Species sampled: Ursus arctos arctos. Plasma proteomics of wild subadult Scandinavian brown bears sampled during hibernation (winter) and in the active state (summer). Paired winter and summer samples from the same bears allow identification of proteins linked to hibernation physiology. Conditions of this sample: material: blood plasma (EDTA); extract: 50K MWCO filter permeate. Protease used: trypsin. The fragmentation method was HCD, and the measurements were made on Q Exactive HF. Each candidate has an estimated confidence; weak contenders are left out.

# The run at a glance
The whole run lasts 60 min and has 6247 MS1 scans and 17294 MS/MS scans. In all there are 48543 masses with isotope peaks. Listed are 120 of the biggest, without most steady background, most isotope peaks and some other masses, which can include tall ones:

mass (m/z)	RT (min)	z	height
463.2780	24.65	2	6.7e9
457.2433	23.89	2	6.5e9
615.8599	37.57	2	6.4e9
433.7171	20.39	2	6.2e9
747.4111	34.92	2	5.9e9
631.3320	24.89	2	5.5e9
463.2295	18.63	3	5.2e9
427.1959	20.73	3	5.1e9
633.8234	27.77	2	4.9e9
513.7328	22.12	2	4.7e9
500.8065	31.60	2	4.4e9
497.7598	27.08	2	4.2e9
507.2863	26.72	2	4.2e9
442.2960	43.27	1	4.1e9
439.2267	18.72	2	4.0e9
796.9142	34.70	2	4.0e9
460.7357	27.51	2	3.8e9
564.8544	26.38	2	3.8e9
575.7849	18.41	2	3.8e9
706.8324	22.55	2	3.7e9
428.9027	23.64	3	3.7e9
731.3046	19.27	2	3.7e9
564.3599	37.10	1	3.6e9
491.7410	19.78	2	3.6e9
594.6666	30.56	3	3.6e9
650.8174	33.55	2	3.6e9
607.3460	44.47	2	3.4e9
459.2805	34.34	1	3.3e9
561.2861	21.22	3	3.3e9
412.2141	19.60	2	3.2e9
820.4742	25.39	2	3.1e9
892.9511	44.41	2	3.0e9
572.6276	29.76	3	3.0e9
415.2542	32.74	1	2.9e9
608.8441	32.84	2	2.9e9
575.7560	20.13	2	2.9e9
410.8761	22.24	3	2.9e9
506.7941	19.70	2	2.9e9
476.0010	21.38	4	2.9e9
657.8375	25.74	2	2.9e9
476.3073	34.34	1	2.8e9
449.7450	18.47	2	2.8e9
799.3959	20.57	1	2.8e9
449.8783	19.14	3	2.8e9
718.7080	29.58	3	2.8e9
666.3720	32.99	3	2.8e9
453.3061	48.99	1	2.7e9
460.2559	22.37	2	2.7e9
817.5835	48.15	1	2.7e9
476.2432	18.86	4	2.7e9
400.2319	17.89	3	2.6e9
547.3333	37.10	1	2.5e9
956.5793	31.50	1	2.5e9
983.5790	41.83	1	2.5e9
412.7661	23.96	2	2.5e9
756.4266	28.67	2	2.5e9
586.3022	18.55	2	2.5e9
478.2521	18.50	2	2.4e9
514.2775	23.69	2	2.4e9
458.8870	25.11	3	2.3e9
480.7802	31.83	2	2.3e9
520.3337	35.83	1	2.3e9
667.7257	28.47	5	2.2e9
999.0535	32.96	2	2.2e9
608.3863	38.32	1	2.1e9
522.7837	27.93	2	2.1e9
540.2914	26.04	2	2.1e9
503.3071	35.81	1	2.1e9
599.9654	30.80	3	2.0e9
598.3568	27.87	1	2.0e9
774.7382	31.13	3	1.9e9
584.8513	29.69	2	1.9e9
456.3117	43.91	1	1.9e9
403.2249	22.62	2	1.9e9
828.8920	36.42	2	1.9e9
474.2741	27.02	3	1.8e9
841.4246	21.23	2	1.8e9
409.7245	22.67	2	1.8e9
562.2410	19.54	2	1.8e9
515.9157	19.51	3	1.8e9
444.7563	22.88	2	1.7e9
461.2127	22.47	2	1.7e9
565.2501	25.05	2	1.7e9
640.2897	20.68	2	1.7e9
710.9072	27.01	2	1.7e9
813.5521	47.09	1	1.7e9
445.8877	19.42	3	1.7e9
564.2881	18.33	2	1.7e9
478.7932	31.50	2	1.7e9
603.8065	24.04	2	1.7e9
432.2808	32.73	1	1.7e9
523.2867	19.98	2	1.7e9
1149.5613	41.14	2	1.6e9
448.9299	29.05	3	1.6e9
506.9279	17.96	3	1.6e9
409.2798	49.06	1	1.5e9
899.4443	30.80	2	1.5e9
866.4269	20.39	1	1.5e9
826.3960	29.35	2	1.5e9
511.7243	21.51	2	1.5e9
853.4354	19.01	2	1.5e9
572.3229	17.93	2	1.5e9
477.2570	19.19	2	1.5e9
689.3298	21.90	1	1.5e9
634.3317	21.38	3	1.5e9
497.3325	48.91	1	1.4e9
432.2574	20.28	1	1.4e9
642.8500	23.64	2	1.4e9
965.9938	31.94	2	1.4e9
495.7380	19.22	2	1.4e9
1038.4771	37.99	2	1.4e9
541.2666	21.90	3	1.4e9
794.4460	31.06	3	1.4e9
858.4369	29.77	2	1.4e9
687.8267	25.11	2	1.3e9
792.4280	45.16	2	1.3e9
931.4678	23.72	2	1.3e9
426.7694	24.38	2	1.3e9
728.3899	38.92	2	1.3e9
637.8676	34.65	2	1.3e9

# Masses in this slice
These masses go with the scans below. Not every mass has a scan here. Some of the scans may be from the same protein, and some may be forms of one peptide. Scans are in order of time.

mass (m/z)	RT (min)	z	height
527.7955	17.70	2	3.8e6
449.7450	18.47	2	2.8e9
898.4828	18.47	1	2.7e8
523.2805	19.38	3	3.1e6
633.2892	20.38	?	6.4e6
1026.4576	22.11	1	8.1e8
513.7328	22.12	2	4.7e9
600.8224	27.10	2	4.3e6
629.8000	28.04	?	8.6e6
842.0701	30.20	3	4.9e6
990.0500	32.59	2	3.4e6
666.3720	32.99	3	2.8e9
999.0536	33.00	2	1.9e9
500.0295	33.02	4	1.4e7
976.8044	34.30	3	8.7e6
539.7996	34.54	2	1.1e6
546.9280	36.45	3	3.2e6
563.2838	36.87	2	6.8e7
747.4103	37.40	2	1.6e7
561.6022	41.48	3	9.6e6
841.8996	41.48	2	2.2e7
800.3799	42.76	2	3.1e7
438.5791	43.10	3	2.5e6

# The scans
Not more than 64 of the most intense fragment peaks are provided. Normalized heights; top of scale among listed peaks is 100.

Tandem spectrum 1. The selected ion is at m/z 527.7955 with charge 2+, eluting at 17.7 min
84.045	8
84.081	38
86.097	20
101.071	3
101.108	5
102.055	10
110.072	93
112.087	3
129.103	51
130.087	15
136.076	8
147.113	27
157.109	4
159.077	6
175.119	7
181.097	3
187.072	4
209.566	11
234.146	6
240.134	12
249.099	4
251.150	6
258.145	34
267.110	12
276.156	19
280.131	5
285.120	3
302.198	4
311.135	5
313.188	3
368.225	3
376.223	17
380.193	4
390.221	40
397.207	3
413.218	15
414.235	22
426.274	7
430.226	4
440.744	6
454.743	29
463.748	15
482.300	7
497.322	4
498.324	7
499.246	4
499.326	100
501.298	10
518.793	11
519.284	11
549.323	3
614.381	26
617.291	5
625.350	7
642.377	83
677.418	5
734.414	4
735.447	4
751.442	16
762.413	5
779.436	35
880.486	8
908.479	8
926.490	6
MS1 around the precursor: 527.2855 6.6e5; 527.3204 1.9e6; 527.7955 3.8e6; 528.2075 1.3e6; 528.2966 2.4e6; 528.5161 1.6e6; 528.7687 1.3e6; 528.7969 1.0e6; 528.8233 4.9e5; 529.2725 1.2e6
Suggested sequence: RLC[+57.0215]VLHEK [0.90]
Source protein: Albumin (ALB, A0A384C9B0, Ursus maritimus)
Peak labels:
84.045  imm(E-H2O)
84.081  imm(K-NH3)
86.097  imm(L/I)
101.108  imm(K)
102.055  imm(E)
110.072  imm(H)
112.087  imm(R-NH3)
129.103  y(1)-H2O
130.087  y(1)-NH3
147.113  y(1)
249.099  int(HE-H2O)
251.150  int(LH)
258.145  y(2)-H2O
267.110  int(HE)
276.156  y(2)
313.188  y(5)^2
380.193  int(LHE)
390.221  b(6)^2
413.218  y(3)
430.226  b(3)
440.744  y(7)-H2O^2
454.743  b(7)^2
518.793  parent-H2O^2
519.284  parent-NH3^2
614.381  a(5)
625.350  b(5)-NH3
642.377  b(5)
751.442  a(6)
762.413  b(6)-NH3
779.436  b(6)
880.486  a(7)
908.479  b(7)

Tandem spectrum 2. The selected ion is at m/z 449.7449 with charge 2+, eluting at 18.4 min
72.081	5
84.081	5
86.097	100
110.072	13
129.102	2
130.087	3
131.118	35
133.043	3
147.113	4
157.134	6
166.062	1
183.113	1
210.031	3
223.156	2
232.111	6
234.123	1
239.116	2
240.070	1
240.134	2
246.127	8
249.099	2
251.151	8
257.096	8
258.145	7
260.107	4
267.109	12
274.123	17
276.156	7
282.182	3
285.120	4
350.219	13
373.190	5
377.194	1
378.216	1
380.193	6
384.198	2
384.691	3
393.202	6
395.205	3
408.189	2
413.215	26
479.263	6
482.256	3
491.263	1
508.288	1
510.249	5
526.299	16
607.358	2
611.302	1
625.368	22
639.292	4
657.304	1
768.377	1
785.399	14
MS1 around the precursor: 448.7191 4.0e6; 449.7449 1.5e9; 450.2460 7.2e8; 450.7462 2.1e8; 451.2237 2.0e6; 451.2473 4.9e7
Against scan 1, the neutral mass is about 156.10 Da lighter. Recurring here: that scan's y(1), y(2) and y(3). Shifted by that mass: that scan's b(3) to 274.123 (b(2) here).
Suggested sequence: LC[+57.0215]VLHEK [0.99]
Source protein: Albumin (ALB, A0A384C9B0, Ursus maritimus)
Peak labels:
72.081  imm(V)
84.081  imm(K-NH3)
86.097  imm(L/I)
110.072  imm(H)
129.102  y(1)-H2O
130.087  y(1)-NH3
133.043  imm(C(cam))
147.113  y(1)
223.156  int(LH-CO)
232.111  int(C[+57.0215]V-CO)
239.116  int(HE-CO)
246.127  a(2)
249.099  int(HE-H2O)
251.151  int(LH)
258.145  y(2)-H2O
260.107  int(C[+57.0215]V)
267.109  int(HE)
274.123  b(2)
276.156  y(2)
350.219  int(VLH)
373.190  b(3)
380.193  int(LHE)
384.198  y(6)-H2O^2
384.691  y(6)-NH3^2
393.202  y(6)^2
395.205  y(3)-H2O
413.215  y(3)
479.263  int(VLHE)
508.288  y(4)-H2O
510.249  int(C[+57.0215]VLH)
526.299  y(4)
607.358  y(5)-H2O
625.368  y(5)
768.377  y(6)-NH3
785.399  y(6)

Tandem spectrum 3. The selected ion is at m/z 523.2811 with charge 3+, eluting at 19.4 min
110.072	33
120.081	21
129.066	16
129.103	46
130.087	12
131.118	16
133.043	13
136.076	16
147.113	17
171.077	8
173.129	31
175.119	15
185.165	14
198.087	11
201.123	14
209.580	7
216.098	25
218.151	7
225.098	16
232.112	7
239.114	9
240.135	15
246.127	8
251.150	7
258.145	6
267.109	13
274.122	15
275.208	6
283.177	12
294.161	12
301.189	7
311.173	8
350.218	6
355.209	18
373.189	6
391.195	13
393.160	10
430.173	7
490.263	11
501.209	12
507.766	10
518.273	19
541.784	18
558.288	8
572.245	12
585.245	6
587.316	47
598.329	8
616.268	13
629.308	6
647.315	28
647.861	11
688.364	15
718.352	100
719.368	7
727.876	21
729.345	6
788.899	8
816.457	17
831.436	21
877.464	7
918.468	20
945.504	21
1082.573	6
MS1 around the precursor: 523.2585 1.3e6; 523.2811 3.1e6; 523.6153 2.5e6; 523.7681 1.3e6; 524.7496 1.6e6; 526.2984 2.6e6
Compared with scan 2, this peptide measures about 669.35 Da heavier. Recurring here: scan 2's b(2) and b(3). Shifted by that mass, divided by the ion's charge: scan 2's y(1) to 816.457 (y(7) here), y(2) to 945.504 (y(8) here), y(6)^2 to 727.876 (y(12)^2 here).
Suggested sequence: LC[+57.0215]VLHEKTPVSER [0.99]
Source protein: Albumin (ALB, A0A384C9B0, Ursus maritimus)
Peak labels:
110.072  imm(H)
133.043  imm(C(cam))
175.119  y(1)
246.127  a(2)
274.122  b(2)
294.161  y(5)^2
350.218  int(VLH)
373.189  b(3)
391.195  y(3)
490.263  y(4)
541.784  y(9)^2
587.316  y(5)
598.329  y(10)^2
647.861  y(11)^2
688.364  y(6)
719.368  y(12)-NH3^2
727.876  y(12)^2
816.457  y(7)
945.504  y(8)

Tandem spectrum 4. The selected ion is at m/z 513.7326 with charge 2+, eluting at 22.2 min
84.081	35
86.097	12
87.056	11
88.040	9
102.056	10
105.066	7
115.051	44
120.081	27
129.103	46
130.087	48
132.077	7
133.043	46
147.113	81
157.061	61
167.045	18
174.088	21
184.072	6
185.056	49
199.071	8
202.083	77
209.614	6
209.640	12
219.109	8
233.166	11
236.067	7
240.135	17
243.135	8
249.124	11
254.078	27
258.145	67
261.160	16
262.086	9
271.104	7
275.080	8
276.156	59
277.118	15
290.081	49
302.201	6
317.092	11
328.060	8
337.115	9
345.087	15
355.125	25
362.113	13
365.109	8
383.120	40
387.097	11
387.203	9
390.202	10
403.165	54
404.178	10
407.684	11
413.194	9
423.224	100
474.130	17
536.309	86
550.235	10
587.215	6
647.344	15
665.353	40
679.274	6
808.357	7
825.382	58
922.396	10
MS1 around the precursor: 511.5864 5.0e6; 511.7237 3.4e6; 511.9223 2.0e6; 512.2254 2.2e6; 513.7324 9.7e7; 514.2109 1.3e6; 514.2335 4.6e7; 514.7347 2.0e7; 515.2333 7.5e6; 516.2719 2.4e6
Suggested sequence: SNC[+57.0215]ELFEK [0.99]
Source protein: Albumin (ALB, A0A384C9B0, Ursus maritimus)
Peak labels:
84.081  imm(K-NH3)
86.097  imm(L/I)
87.056  imm(N)
102.056  imm(E)
120.081  imm(F)
129.103  y(1)-H2O
130.087  y(1)-NH3
133.043  imm(C(cam))
147.113  y(1)
174.088  a(2)
184.072  b(2)-H2O
185.056  b(2)-NH3
202.083  b(2)
233.166  int(LF-CO)
243.135  int(EL)
249.124  int(FE-CO)
258.145  y(2)-H2O
261.160  int(LF)
262.086  int(C[+57.0215]E-CO)
275.080  int(NC[+57.0215])
276.156  y(2)
277.118  int(FE)
290.081  int(C[+57.0215]E)
345.087  b(3)-NH3
362.113  b(3)
390.202  int(ELF)
403.165  int(C[+57.0215]EL)
413.194  y(6)^2
423.224  y(3)
474.130  b(4)-NH3
536.309  y(4)
550.235  int(C[+57.0215]ELF)
587.215  b(5)-NH3
647.344  y(5)-H2O
665.353  y(5)
808.357  y(6)-NH3
825.382  y(6)
922.396  y(7)-NH3

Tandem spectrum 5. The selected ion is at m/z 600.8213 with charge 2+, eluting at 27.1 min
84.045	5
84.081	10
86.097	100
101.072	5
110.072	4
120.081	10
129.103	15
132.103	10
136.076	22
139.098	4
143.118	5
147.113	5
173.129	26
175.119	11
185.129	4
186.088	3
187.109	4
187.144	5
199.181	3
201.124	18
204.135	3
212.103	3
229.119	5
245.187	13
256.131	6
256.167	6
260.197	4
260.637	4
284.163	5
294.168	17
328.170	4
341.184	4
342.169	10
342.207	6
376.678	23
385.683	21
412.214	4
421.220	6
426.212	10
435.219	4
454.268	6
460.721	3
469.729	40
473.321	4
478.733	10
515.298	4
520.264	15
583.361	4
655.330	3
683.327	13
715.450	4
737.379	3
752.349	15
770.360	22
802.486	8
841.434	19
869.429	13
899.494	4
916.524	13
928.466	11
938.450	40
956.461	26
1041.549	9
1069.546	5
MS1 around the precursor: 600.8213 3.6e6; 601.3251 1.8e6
Suggested sequence: RHPEYSVSLL [0.99]
Source protein: Albumin (ALB, A0A384C9B0, Ursus maritimus)
Peak labels:
84.045  imm(E-H2O)
86.097  imm(L/I)
110.072  imm(H)
132.103  y(1)
136.076  imm(Y)
173.129  int(SL-CO)
187.109  int(SV)
201.124  int(SL)
245.187  y(2)
294.168  b(2)
342.169  b(5)^2
376.678  b(6)-H2O^2
385.683  b(6)^2
426.212  b(7)-H2O^2
435.219  b(7)^2
469.729  b(8)-H2O^2
478.733  b(8)^2
520.264  b(4)
655.330  a(5)
683.327  b(5)
752.349  b(6)-H2O
770.360  b(6)
841.434  a(7)
869.429  b(7)
928.466  a(8)
938.450  b(8)-H2O
956.461  b(8)
1041.549  a(9)
1069.546  b(9)

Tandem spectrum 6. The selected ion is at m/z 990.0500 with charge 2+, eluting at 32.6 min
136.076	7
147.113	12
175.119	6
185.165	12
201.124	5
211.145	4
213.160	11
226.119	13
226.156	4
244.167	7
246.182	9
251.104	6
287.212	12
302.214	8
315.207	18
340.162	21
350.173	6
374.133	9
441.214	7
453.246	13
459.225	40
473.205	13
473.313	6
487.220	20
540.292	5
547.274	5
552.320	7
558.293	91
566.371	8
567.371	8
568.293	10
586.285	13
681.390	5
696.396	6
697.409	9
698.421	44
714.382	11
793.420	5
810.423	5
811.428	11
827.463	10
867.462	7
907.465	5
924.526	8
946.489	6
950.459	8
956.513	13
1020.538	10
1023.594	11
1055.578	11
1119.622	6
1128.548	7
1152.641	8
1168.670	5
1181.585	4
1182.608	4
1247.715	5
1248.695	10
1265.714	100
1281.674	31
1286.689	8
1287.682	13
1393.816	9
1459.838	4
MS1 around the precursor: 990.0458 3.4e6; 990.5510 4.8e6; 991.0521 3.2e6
Suggested sequence: VLD[-18.0106]EFKPLVEEPQNLVK [0.65]; alternatively VLDE[-18.0106]FKPLVEEPQNLVK [0.20]
Source protein: Albumin (ALB, A0A384C9B0, Ursus maritimus)
Peak labels (top candidate):
147.113  y(1)
185.165  a(2)
211.145  int(PL)
213.160  b(2)
226.119  int(PQ)
226.156  int(KP)
246.182  y(2)
340.162  int(PQN)
374.133  int(D[-18.0106]EF)
453.246  int(PQNL)
473.313  y(4)
487.220  int(LD[-18.0106]EF)
552.320  int(PQNLV)
558.293  a(5)
586.285  b(5)
681.390  y(6)-NH3
697.409  y(12)^2
698.421  y(6)
714.382  b(6)
793.420  b(7)-H2O
810.423  y(7)-NH3
811.428  b(7)
827.463  y(7)
867.462  b(15)^2
924.526  b(8)
956.513  y(8)
1023.594  b(9)
1055.578  y(9)
1152.641  b(10)
1168.670  y(10)
1247.715  y(11)-H2O
1248.695  y(11)-NH3
1265.714  y(11)
1281.674  b(11)
1393.816  y(12)

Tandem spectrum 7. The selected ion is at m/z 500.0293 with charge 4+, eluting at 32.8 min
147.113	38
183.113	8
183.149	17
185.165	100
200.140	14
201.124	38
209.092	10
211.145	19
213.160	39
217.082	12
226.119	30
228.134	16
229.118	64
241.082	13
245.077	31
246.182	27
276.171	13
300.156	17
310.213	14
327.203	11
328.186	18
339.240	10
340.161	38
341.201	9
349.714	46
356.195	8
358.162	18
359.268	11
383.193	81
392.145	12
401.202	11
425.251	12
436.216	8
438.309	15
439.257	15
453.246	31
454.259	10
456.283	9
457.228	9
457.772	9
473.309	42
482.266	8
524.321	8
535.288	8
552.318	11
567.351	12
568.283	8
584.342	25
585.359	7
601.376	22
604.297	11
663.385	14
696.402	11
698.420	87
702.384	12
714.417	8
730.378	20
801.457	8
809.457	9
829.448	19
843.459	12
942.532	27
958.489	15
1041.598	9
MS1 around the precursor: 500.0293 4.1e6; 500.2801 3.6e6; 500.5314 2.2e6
Suggested sequence: VLDEFKPLVEEPQNLVK [0.99]
Source protein: Albumin (ALB, A0A384C9B0, Ursus maritimus)
Peak labels:
147.113  y(1)
183.149  int(PL-CO)
185.165  a(2)
200.140  int(NL-CO)
201.124  int(LD-CO)
211.145  int(PL)
213.160  b(2)
217.082  int(DE-CO)
226.119  int(PQ)
228.134  int(NL)
229.118  int(LD)
245.077  int(DE)
246.182  y(2)
276.171  int(FK)
310.213  int(PLV)
327.203  int(NLV)
328.186  b(3)
339.240  int(KPL)
340.161  int(PQN)
341.201  y(6)-NH3^2
349.714  y(6)^2
356.195  int(QNL)
358.162  int(LDE)
359.268  y(3)
392.145  int(DEF)
438.309  int(KPLV)
439.257  int(PLVE)
453.246  int(PQNL)
456.283  y(4)-NH3
457.228  b(4)
473.309  y(4)
552.318  int(PQNLV)
584.342  y(5)-NH3
604.297  b(5)
698.420  y(6)
801.457  a(7)
809.457  y(7)-H2O
829.448  b(7)
942.532  b(8)
1041.598  b(9)

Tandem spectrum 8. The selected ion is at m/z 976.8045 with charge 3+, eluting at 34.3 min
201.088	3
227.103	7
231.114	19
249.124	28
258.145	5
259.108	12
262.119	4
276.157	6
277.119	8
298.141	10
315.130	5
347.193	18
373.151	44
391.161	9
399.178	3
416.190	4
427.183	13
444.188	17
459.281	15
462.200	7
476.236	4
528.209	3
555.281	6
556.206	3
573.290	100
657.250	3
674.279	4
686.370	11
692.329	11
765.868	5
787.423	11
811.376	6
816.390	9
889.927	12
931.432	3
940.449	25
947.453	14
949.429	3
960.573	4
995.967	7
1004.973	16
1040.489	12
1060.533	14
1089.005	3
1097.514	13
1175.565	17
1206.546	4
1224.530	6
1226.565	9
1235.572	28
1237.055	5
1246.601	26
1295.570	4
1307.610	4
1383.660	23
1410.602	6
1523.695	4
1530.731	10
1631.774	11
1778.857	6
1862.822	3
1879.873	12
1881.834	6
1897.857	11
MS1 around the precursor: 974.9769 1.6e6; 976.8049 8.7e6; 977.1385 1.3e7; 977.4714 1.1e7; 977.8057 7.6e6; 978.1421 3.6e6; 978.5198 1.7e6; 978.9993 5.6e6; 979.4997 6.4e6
Suggested sequence: EFNAETFTFHADLC[+57.0215]TLPEAEKQ[+0.9840]AKK via the M+2 peak [0.65]; alternatively EFNAETFTFHADLC[+57.0215]TLPEAEKQAKK via the M+3 peak [0.15]; alternatively another sequence or form [0.20]
Source protein: Albumin (ALB, A0A384C9B0, Ursus maritimus), if the peptide is right
Peak labels (top candidate):
249.124  a(2)
259.108  b(2)-H2O
277.119  b(2)
298.141  int(PEA)
315.130  int(NAE)
373.151  b(3)-H2O
391.161  b(3)
427.183  int(PEAE)
444.188  b(4)-H2O
462.200  b(4)
555.281  int(PEAEK)
674.279  b(6)-H2O
949.429  b(16)^2
1089.005  b(19)-H2O^2
1224.530  b(10)
1226.565  b(21)^2
1295.570  b(11)
1410.602  b(12)
1523.695  b(13)
1897.857  b(16)

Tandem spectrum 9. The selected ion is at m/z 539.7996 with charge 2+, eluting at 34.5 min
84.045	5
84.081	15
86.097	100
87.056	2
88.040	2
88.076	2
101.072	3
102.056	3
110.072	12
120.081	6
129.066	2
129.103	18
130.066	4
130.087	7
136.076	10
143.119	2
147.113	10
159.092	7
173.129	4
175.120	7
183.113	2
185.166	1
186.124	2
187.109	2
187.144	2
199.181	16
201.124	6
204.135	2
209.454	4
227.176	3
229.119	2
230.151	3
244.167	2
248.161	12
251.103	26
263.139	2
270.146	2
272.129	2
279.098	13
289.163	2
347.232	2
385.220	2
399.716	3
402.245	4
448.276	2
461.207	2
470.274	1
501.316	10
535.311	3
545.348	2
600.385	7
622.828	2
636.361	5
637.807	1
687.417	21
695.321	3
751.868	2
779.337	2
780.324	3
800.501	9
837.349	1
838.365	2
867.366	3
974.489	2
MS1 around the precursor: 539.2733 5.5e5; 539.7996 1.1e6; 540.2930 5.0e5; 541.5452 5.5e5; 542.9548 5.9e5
Suggested sequence: DYLSVVLNR [0.99]
Source protein: Albumin (ALB, A0A384C9B0, Ursus maritimus)
Peak labels:
86.097  imm(L/I)
87.056  imm(N)
88.040  a(1)
136.076  imm(Y)
173.129  int(LS-CO)
175.120  y(1)
183.113  int(LS-H2O)
187.109  int(SV)
201.124  int(LS)
251.103  a(2)
279.098  b(2)
289.163  y(2)
385.220  y(3)-NH3
402.245  y(3)
461.207  b(4)-H2O
501.316  y(4)
600.385  y(5)
687.417  y(6)
800.501  y(7)

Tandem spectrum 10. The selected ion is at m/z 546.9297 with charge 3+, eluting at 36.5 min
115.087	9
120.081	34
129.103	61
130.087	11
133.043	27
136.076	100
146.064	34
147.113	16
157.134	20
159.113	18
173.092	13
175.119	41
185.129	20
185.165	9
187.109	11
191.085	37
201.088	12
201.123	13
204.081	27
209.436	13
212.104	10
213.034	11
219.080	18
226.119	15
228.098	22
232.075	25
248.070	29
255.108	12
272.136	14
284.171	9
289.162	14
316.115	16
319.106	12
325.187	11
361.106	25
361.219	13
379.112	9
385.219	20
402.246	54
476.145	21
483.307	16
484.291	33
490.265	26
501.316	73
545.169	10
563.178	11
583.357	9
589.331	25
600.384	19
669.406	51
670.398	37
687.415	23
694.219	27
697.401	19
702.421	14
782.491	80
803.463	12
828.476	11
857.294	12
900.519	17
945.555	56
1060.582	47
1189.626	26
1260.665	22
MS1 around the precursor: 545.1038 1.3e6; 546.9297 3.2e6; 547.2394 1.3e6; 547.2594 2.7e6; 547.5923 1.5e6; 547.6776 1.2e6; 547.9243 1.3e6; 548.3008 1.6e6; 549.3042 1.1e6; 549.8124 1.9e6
Relative to scan 9, the neutral mass is about 560.18 Da heavier. Shared peaks include that scan's y(1), y(2), y(3), y(4) and y(5).
Suggested sequence: MSC[+57.0215]AEDYLS[-18.0106]VVLNR [0.90]
Source protein: Albumin (ALB, A0A384C9B0, Ursus maritimus)
Peak labels:
133.043  imm(C(cam))
136.076  imm(Y)
173.092  int(AE-CO)
175.119  y(1)
191.085  a(2)
201.088  int(AE)
204.081  int(C[+57.0215]A-CO)
219.080  b(2)
232.075  int(C[+57.0215]A)
248.070  int(SC[+57.0215])
272.136  y(2)-NH3
289.162  y(2)
316.115  int(AED)
319.106  int(SC[+57.0215]A)
379.112  b(3)
385.219  y(3)-NH3
402.246  y(3)
476.145  int(C[+57.0215]AED)
483.307  y(4)-H2O
484.291  y(4)-NH3
501.316  y(4)
583.357  y(5)-NH3
600.384  y(5)
669.406  y(6)
694.219  b(6)
782.491  y(7)
945.555  y(8)
1060.582  y(9)
1189.626  y(10)
1260.665  y(11)

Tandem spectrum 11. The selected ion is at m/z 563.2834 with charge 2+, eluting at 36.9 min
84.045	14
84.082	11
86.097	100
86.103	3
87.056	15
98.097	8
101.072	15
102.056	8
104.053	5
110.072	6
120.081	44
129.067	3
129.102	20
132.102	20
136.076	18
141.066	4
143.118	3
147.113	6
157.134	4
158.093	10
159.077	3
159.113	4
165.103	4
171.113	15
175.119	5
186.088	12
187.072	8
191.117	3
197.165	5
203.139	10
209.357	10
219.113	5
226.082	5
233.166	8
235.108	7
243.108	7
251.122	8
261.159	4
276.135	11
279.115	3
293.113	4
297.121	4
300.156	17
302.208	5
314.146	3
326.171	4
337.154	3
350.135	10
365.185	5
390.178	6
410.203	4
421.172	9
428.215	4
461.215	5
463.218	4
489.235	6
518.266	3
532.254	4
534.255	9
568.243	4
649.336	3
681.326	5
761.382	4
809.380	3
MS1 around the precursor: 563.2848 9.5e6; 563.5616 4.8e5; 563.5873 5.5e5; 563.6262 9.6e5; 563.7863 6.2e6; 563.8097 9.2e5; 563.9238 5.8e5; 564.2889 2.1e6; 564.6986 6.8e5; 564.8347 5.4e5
Suggested sequence: LGEYAFQNAL [0.99]
Source protein: Albumin (ALB, A0A384C9B0, Ursus maritimus)
Peak labels:
84.045  imm(E-H2O)
86.097  imm(L/I)
87.056  imm(N)
101.072  imm(Q)
102.056  imm(E)
120.081  imm(F)
132.102  y(1)
136.076  imm(Y)
143.118  a(2)
158.093  int(NA-CO)
159.077  int(GE-CO)
171.113  b(2)
186.088  int(NA)
187.072  int(GE)
191.117  int(AF-CO)
203.139  y(2)
219.113  int(AF)
235.108  int(YA)
243.108  int(QN)
276.135  int(FQ)
293.113  int(EY)
300.156  b(3)
314.146  int(QNA)
350.135  int(GEY)
390.178  int(FQN)
421.172  int(GEYA)
428.215  y(4)-NH3
461.215  int(AFQN)
463.218  b(4)
534.255  b(5)
681.326  b(6)
809.380  b(7)

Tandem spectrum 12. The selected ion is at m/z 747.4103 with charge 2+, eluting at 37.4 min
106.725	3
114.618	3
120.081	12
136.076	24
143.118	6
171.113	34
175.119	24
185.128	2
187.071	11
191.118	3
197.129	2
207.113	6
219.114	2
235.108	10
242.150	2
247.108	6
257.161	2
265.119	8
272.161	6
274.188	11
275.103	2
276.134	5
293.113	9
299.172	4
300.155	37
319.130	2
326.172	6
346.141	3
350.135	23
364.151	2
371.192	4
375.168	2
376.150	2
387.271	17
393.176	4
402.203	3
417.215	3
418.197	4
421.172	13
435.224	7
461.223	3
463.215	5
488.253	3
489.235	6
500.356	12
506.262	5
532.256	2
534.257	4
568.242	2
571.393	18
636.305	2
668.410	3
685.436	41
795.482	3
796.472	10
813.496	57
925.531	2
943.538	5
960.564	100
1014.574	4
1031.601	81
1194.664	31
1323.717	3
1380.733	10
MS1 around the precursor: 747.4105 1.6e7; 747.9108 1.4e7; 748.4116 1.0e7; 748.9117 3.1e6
Against scan 11, this peptide measures about 368.25 Da heavier. Recurring here: that scan's b(2), b(3), b(4) and b(5). Shifted by that mass: scan 11's y(1) to 500.356 (y(4) here), y(2) to 571.393 (y(5) here).
Suggested sequence: LGEYAFQNALLVR [0.99]
Source protein: Albumin (ALB, A0A384C9B0, Ursus maritimus)
Peak labels:
120.081  imm(F)
136.076  imm(Y)
143.118  a(2)
171.113  b(2)
175.119  y(1)
185.128  int(AL)
187.071  int(GE)
191.118  int(AF-CO)
207.113  int(YA-CO)
219.114  int(AF)
235.108  int(YA)
257.161  y(2)-NH3
265.119  int(EY-CO)
272.161  a(3)
274.188  y(2)
275.103  int(EY-H2O)
276.134  int(FQ)
293.113  int(EY)
299.172  int(NAL)
300.155  b(3)
346.141  int(EYA-H2O)
350.135  int(GEY)
364.151  int(EYA)
387.271  y(3)
421.172  int(GEYA)
435.224  a(4)
463.215  b(4)
500.356  y(4)
506.262  a(5)
534.257  b(5)
571.393  y(5)
668.410  y(6)-NH3
685.436  y(6)
796.472  y(7)-NH3
813.496  y(7)
943.538  y(8)-NH3
960.564  y(8)
1014.574  y(9)-NH3
1031.601  y(9)
1194.664  y(10)
1323.717  y(11)
1380.733  y(12)

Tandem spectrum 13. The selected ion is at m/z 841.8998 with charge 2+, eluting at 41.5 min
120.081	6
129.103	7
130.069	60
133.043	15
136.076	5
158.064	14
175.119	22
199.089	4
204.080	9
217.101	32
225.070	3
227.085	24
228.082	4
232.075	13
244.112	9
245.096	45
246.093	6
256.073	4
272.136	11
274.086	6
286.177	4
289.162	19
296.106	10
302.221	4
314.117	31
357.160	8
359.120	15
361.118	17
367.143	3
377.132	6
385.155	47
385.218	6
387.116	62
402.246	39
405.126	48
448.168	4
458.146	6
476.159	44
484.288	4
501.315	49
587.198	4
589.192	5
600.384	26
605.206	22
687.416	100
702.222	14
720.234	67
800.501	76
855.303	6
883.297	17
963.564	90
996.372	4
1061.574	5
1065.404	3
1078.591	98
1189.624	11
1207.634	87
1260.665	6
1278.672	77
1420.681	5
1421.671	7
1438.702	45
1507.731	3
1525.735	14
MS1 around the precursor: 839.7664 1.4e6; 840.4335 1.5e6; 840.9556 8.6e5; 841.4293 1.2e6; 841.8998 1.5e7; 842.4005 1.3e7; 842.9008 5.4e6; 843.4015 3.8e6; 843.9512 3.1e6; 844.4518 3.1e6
Relative to scan 10, this peptide measures about 44.02 Da heavier. Recurring here: that scan's y(1), y(2), y(3), y(4) and y(5).
Suggested sequence: [+26.0157]-MSC[+57.0215]AEDYLSVVLNR [0.85]; alternatively another sequence or form [0.15]
Source protein: Albumin (ALB, A0A384C9B0, Ursus maritimus)
Peak labels:
130.069  a(1)
133.043  imm(C(cam))
136.076  imm(Y)
158.064  b(1)
175.119  y(1)
204.080  int(C[+57.0215]A-CO)
217.101  a(2)
227.085  b(2)-H2O
232.075  int(C[+57.0215]A)
245.096  b(2)
272.136  y(2)-NH3
286.177  int(SVV)
289.162  y(2)
361.118  int(C[+57.0215]AE)
377.132  a(3)
385.218  y(3)-NH3
387.116  b(3)-H2O
402.246  y(3)
405.126  b(3)
448.168  a(4)
476.159  b(4)
484.288  y(4)-NH3
501.315  y(4)
587.198  b(5)-H2O
600.384  y(5)
605.206  b(5)
687.416  y(6)
702.222  b(6)-H2O
720.234  b(6)
800.501  y(7)
855.303  a(7)
883.297  b(7)
963.564  y(8)
1061.574  y(9)-NH3
1065.404  b(9)-H2O
1078.591  y(9)
1189.624  y(10)-H2O
1207.634  y(10)
1260.665  y(11)-H2O
1278.672  y(11)
1420.681  y(12)-H2O
1421.671  y(12)-NH3
1438.702  y(12)
1507.731  y(13)-H2O
1525.735  y(13)

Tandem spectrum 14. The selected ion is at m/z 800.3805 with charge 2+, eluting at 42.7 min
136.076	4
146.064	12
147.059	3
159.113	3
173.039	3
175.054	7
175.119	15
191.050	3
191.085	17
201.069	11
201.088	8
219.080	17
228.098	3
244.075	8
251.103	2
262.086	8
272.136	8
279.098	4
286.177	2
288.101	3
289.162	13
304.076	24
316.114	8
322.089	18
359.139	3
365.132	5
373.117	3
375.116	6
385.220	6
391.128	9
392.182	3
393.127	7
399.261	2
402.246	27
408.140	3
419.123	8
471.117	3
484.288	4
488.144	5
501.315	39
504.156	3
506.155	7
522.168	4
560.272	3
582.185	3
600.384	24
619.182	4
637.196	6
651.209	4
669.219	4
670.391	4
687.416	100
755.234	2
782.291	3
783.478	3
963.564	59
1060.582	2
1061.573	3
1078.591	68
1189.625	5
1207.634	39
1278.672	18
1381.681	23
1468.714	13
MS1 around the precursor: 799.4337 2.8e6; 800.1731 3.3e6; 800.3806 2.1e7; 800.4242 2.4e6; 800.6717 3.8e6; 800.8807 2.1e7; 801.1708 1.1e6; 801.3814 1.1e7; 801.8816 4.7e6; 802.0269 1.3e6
Relative to scan 10, this peptide measures about 39.02 Da lighter. Shared peaks include scan 10's b(2), y(1), y(2), y(3), y(4) and y(5).
Suggested sequence: MSCAEDYLSVVLNR [0.99]
Source protein: Albumin (ALB, A0A384C9B0, Ursus maritimus)
Peak labels:
136.076  imm(Y)
147.059  int(CA-CO)
173.039  int(SC-H2O)
175.054  int(CA)
175.119  y(1)
191.050  int(SC)
191.085  a(2)
201.069  b(2)-H2O
201.088  int(AE)
219.080  b(2)
244.075  int(SCA-H2O)
251.103  int(DY-CO)
262.086  int(SCA)
272.136  y(2)-NH3
279.098  int(DY)
286.177  int(SVV)
289.162  y(2)
304.076  b(3)-H2O
316.114  int(AED)
322.089  b(3)
365.132  a(4)
375.116  b(4)-H2O
385.220  y(3)-NH3
391.128  int(SCAE)
392.182  int(DYL)
393.127  b(4)
399.261  int(LSVV)
402.246  y(3)
408.140  int(EDY)
419.123  int(CAED)
484.288  y(4)-NH3
501.315  y(4)
504.156  b(5)-H2O
522.168  b(5)
600.384  y(5)
619.182  b(6)-H2O
637.196  b(6)
670.391  y(6)-NH3
687.416  y(6)
783.478  y(7)-NH3
963.564  y(8)
1060.582  y(9)-H2O
1061.573  y(9)-NH3
1078.591  y(9)
1189.625  y(10)-H2O
1207.634  y(10)
1278.672  y(11)
1381.681  y(12)
1468.714  y(13)

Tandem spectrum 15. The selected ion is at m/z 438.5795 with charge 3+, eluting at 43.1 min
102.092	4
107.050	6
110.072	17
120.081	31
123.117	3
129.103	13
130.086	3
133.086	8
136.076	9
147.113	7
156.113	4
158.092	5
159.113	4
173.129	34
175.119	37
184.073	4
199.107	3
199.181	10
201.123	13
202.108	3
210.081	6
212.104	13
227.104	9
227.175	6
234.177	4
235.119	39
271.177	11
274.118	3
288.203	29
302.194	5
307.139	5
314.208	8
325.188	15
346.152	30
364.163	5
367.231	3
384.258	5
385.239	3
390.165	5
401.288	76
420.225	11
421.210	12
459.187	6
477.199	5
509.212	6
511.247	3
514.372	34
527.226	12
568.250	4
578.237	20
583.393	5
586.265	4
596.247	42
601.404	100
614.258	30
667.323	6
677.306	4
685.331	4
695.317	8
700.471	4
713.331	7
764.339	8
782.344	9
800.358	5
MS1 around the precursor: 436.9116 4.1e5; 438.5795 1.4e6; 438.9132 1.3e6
Suggested sequence: HPEYSVSLLLR [0.99]
Source protein: Albumin (ALB, A0A384C9B0, Ursus maritimus)
Peak labels:
110.072  imm(H)
136.076  imm(Y)
158.092  y(1)-NH3
173.129  int(SL-CO)
175.119  y(1)
199.107  int(PE-CO)
199.181  int(LL-CO)
201.123  int(SL)
227.104  int(PE)
227.175  int(LL)
235.119  b(2)
271.177  y(2)-NH3
288.203  y(2)
314.208  int(SLL)
346.152  b(3)-H2O
364.163  b(3)
384.258  y(3)-NH3
390.165  int(PEY)
401.288  y(3)
477.199  int(PEYS)
509.212  b(4)-H2O
514.372  y(4)
527.226  b(4)
583.393  y(5)-H2O
586.265  a(5)
596.247  b(5)-H2O
601.404  y(5)
614.258  b(5)
685.331  a(6)
695.317  b(6)-H2O
700.471  y(6)
713.331  b(6)
782.344  b(7)-H2O
800.358  b(7)

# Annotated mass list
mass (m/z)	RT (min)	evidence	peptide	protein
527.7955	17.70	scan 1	RLC[+57.0215]VLHEK	ALB
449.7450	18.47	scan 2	LC[+57.0215]VLHEK	ALB
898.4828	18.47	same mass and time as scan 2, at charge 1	LC[+57.0215]VLHEK	ALB
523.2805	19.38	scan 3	LC[+57.0215]VLHEKTPVSER	ALB
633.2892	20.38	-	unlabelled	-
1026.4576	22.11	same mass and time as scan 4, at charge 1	SNC[+57.0215]ELFEK	ALB
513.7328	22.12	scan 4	SNC[+57.0215]ELFEK	ALB
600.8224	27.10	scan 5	RHPEYSVSLL	ALB
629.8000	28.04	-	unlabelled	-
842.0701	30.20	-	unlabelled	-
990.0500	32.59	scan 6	VLD[-18.0106]EFKPLVEEPQNLVK (site uncertain)	ALB
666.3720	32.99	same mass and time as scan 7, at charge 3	VLDEFKPLVEEPQNLVK	ALB
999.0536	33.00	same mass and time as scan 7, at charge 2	VLDEFKPLVEEPQNLVK	ALB
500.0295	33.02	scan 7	VLDEFKPLVEEPQNLVK	ALB
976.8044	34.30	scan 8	EFNAETFTFHADLC[+57.0215]TLPEAEKQ[+0.9840]AKK via the M+2 peak (uncertain)	ALB, if the peptide is right
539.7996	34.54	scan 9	DYLSVVLNR	ALB
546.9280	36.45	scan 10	MSC[+57.0215]AEDYLS[-18.0106]VVLNR	ALB
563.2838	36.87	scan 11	LGEYAFQNAL	ALB
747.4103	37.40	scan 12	LGEYAFQNALLVR	ALB
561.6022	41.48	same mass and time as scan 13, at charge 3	[+26.0157]-MSC[+57.0215]AEDYLSVVLNR	ALB
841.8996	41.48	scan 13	[+26.0157]-MSC[+57.0215]AEDYLSVVLNR	ALB
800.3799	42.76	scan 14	MSCAEDYLSVVLNR	ALB
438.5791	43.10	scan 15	HPEYSVSLLLR	ALB

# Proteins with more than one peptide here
- Scans 1, 2, 3, 4, 5, 6, 7, 9, 10, 11, 12, 13, 14 and 15: 11 peptides of Albumin (ALB, A0A384C9B0, Ursus maritimus). These scans cover residues 361-372, 397-434 and 470-496 of its 608 residues. Scan 8 may belong here too.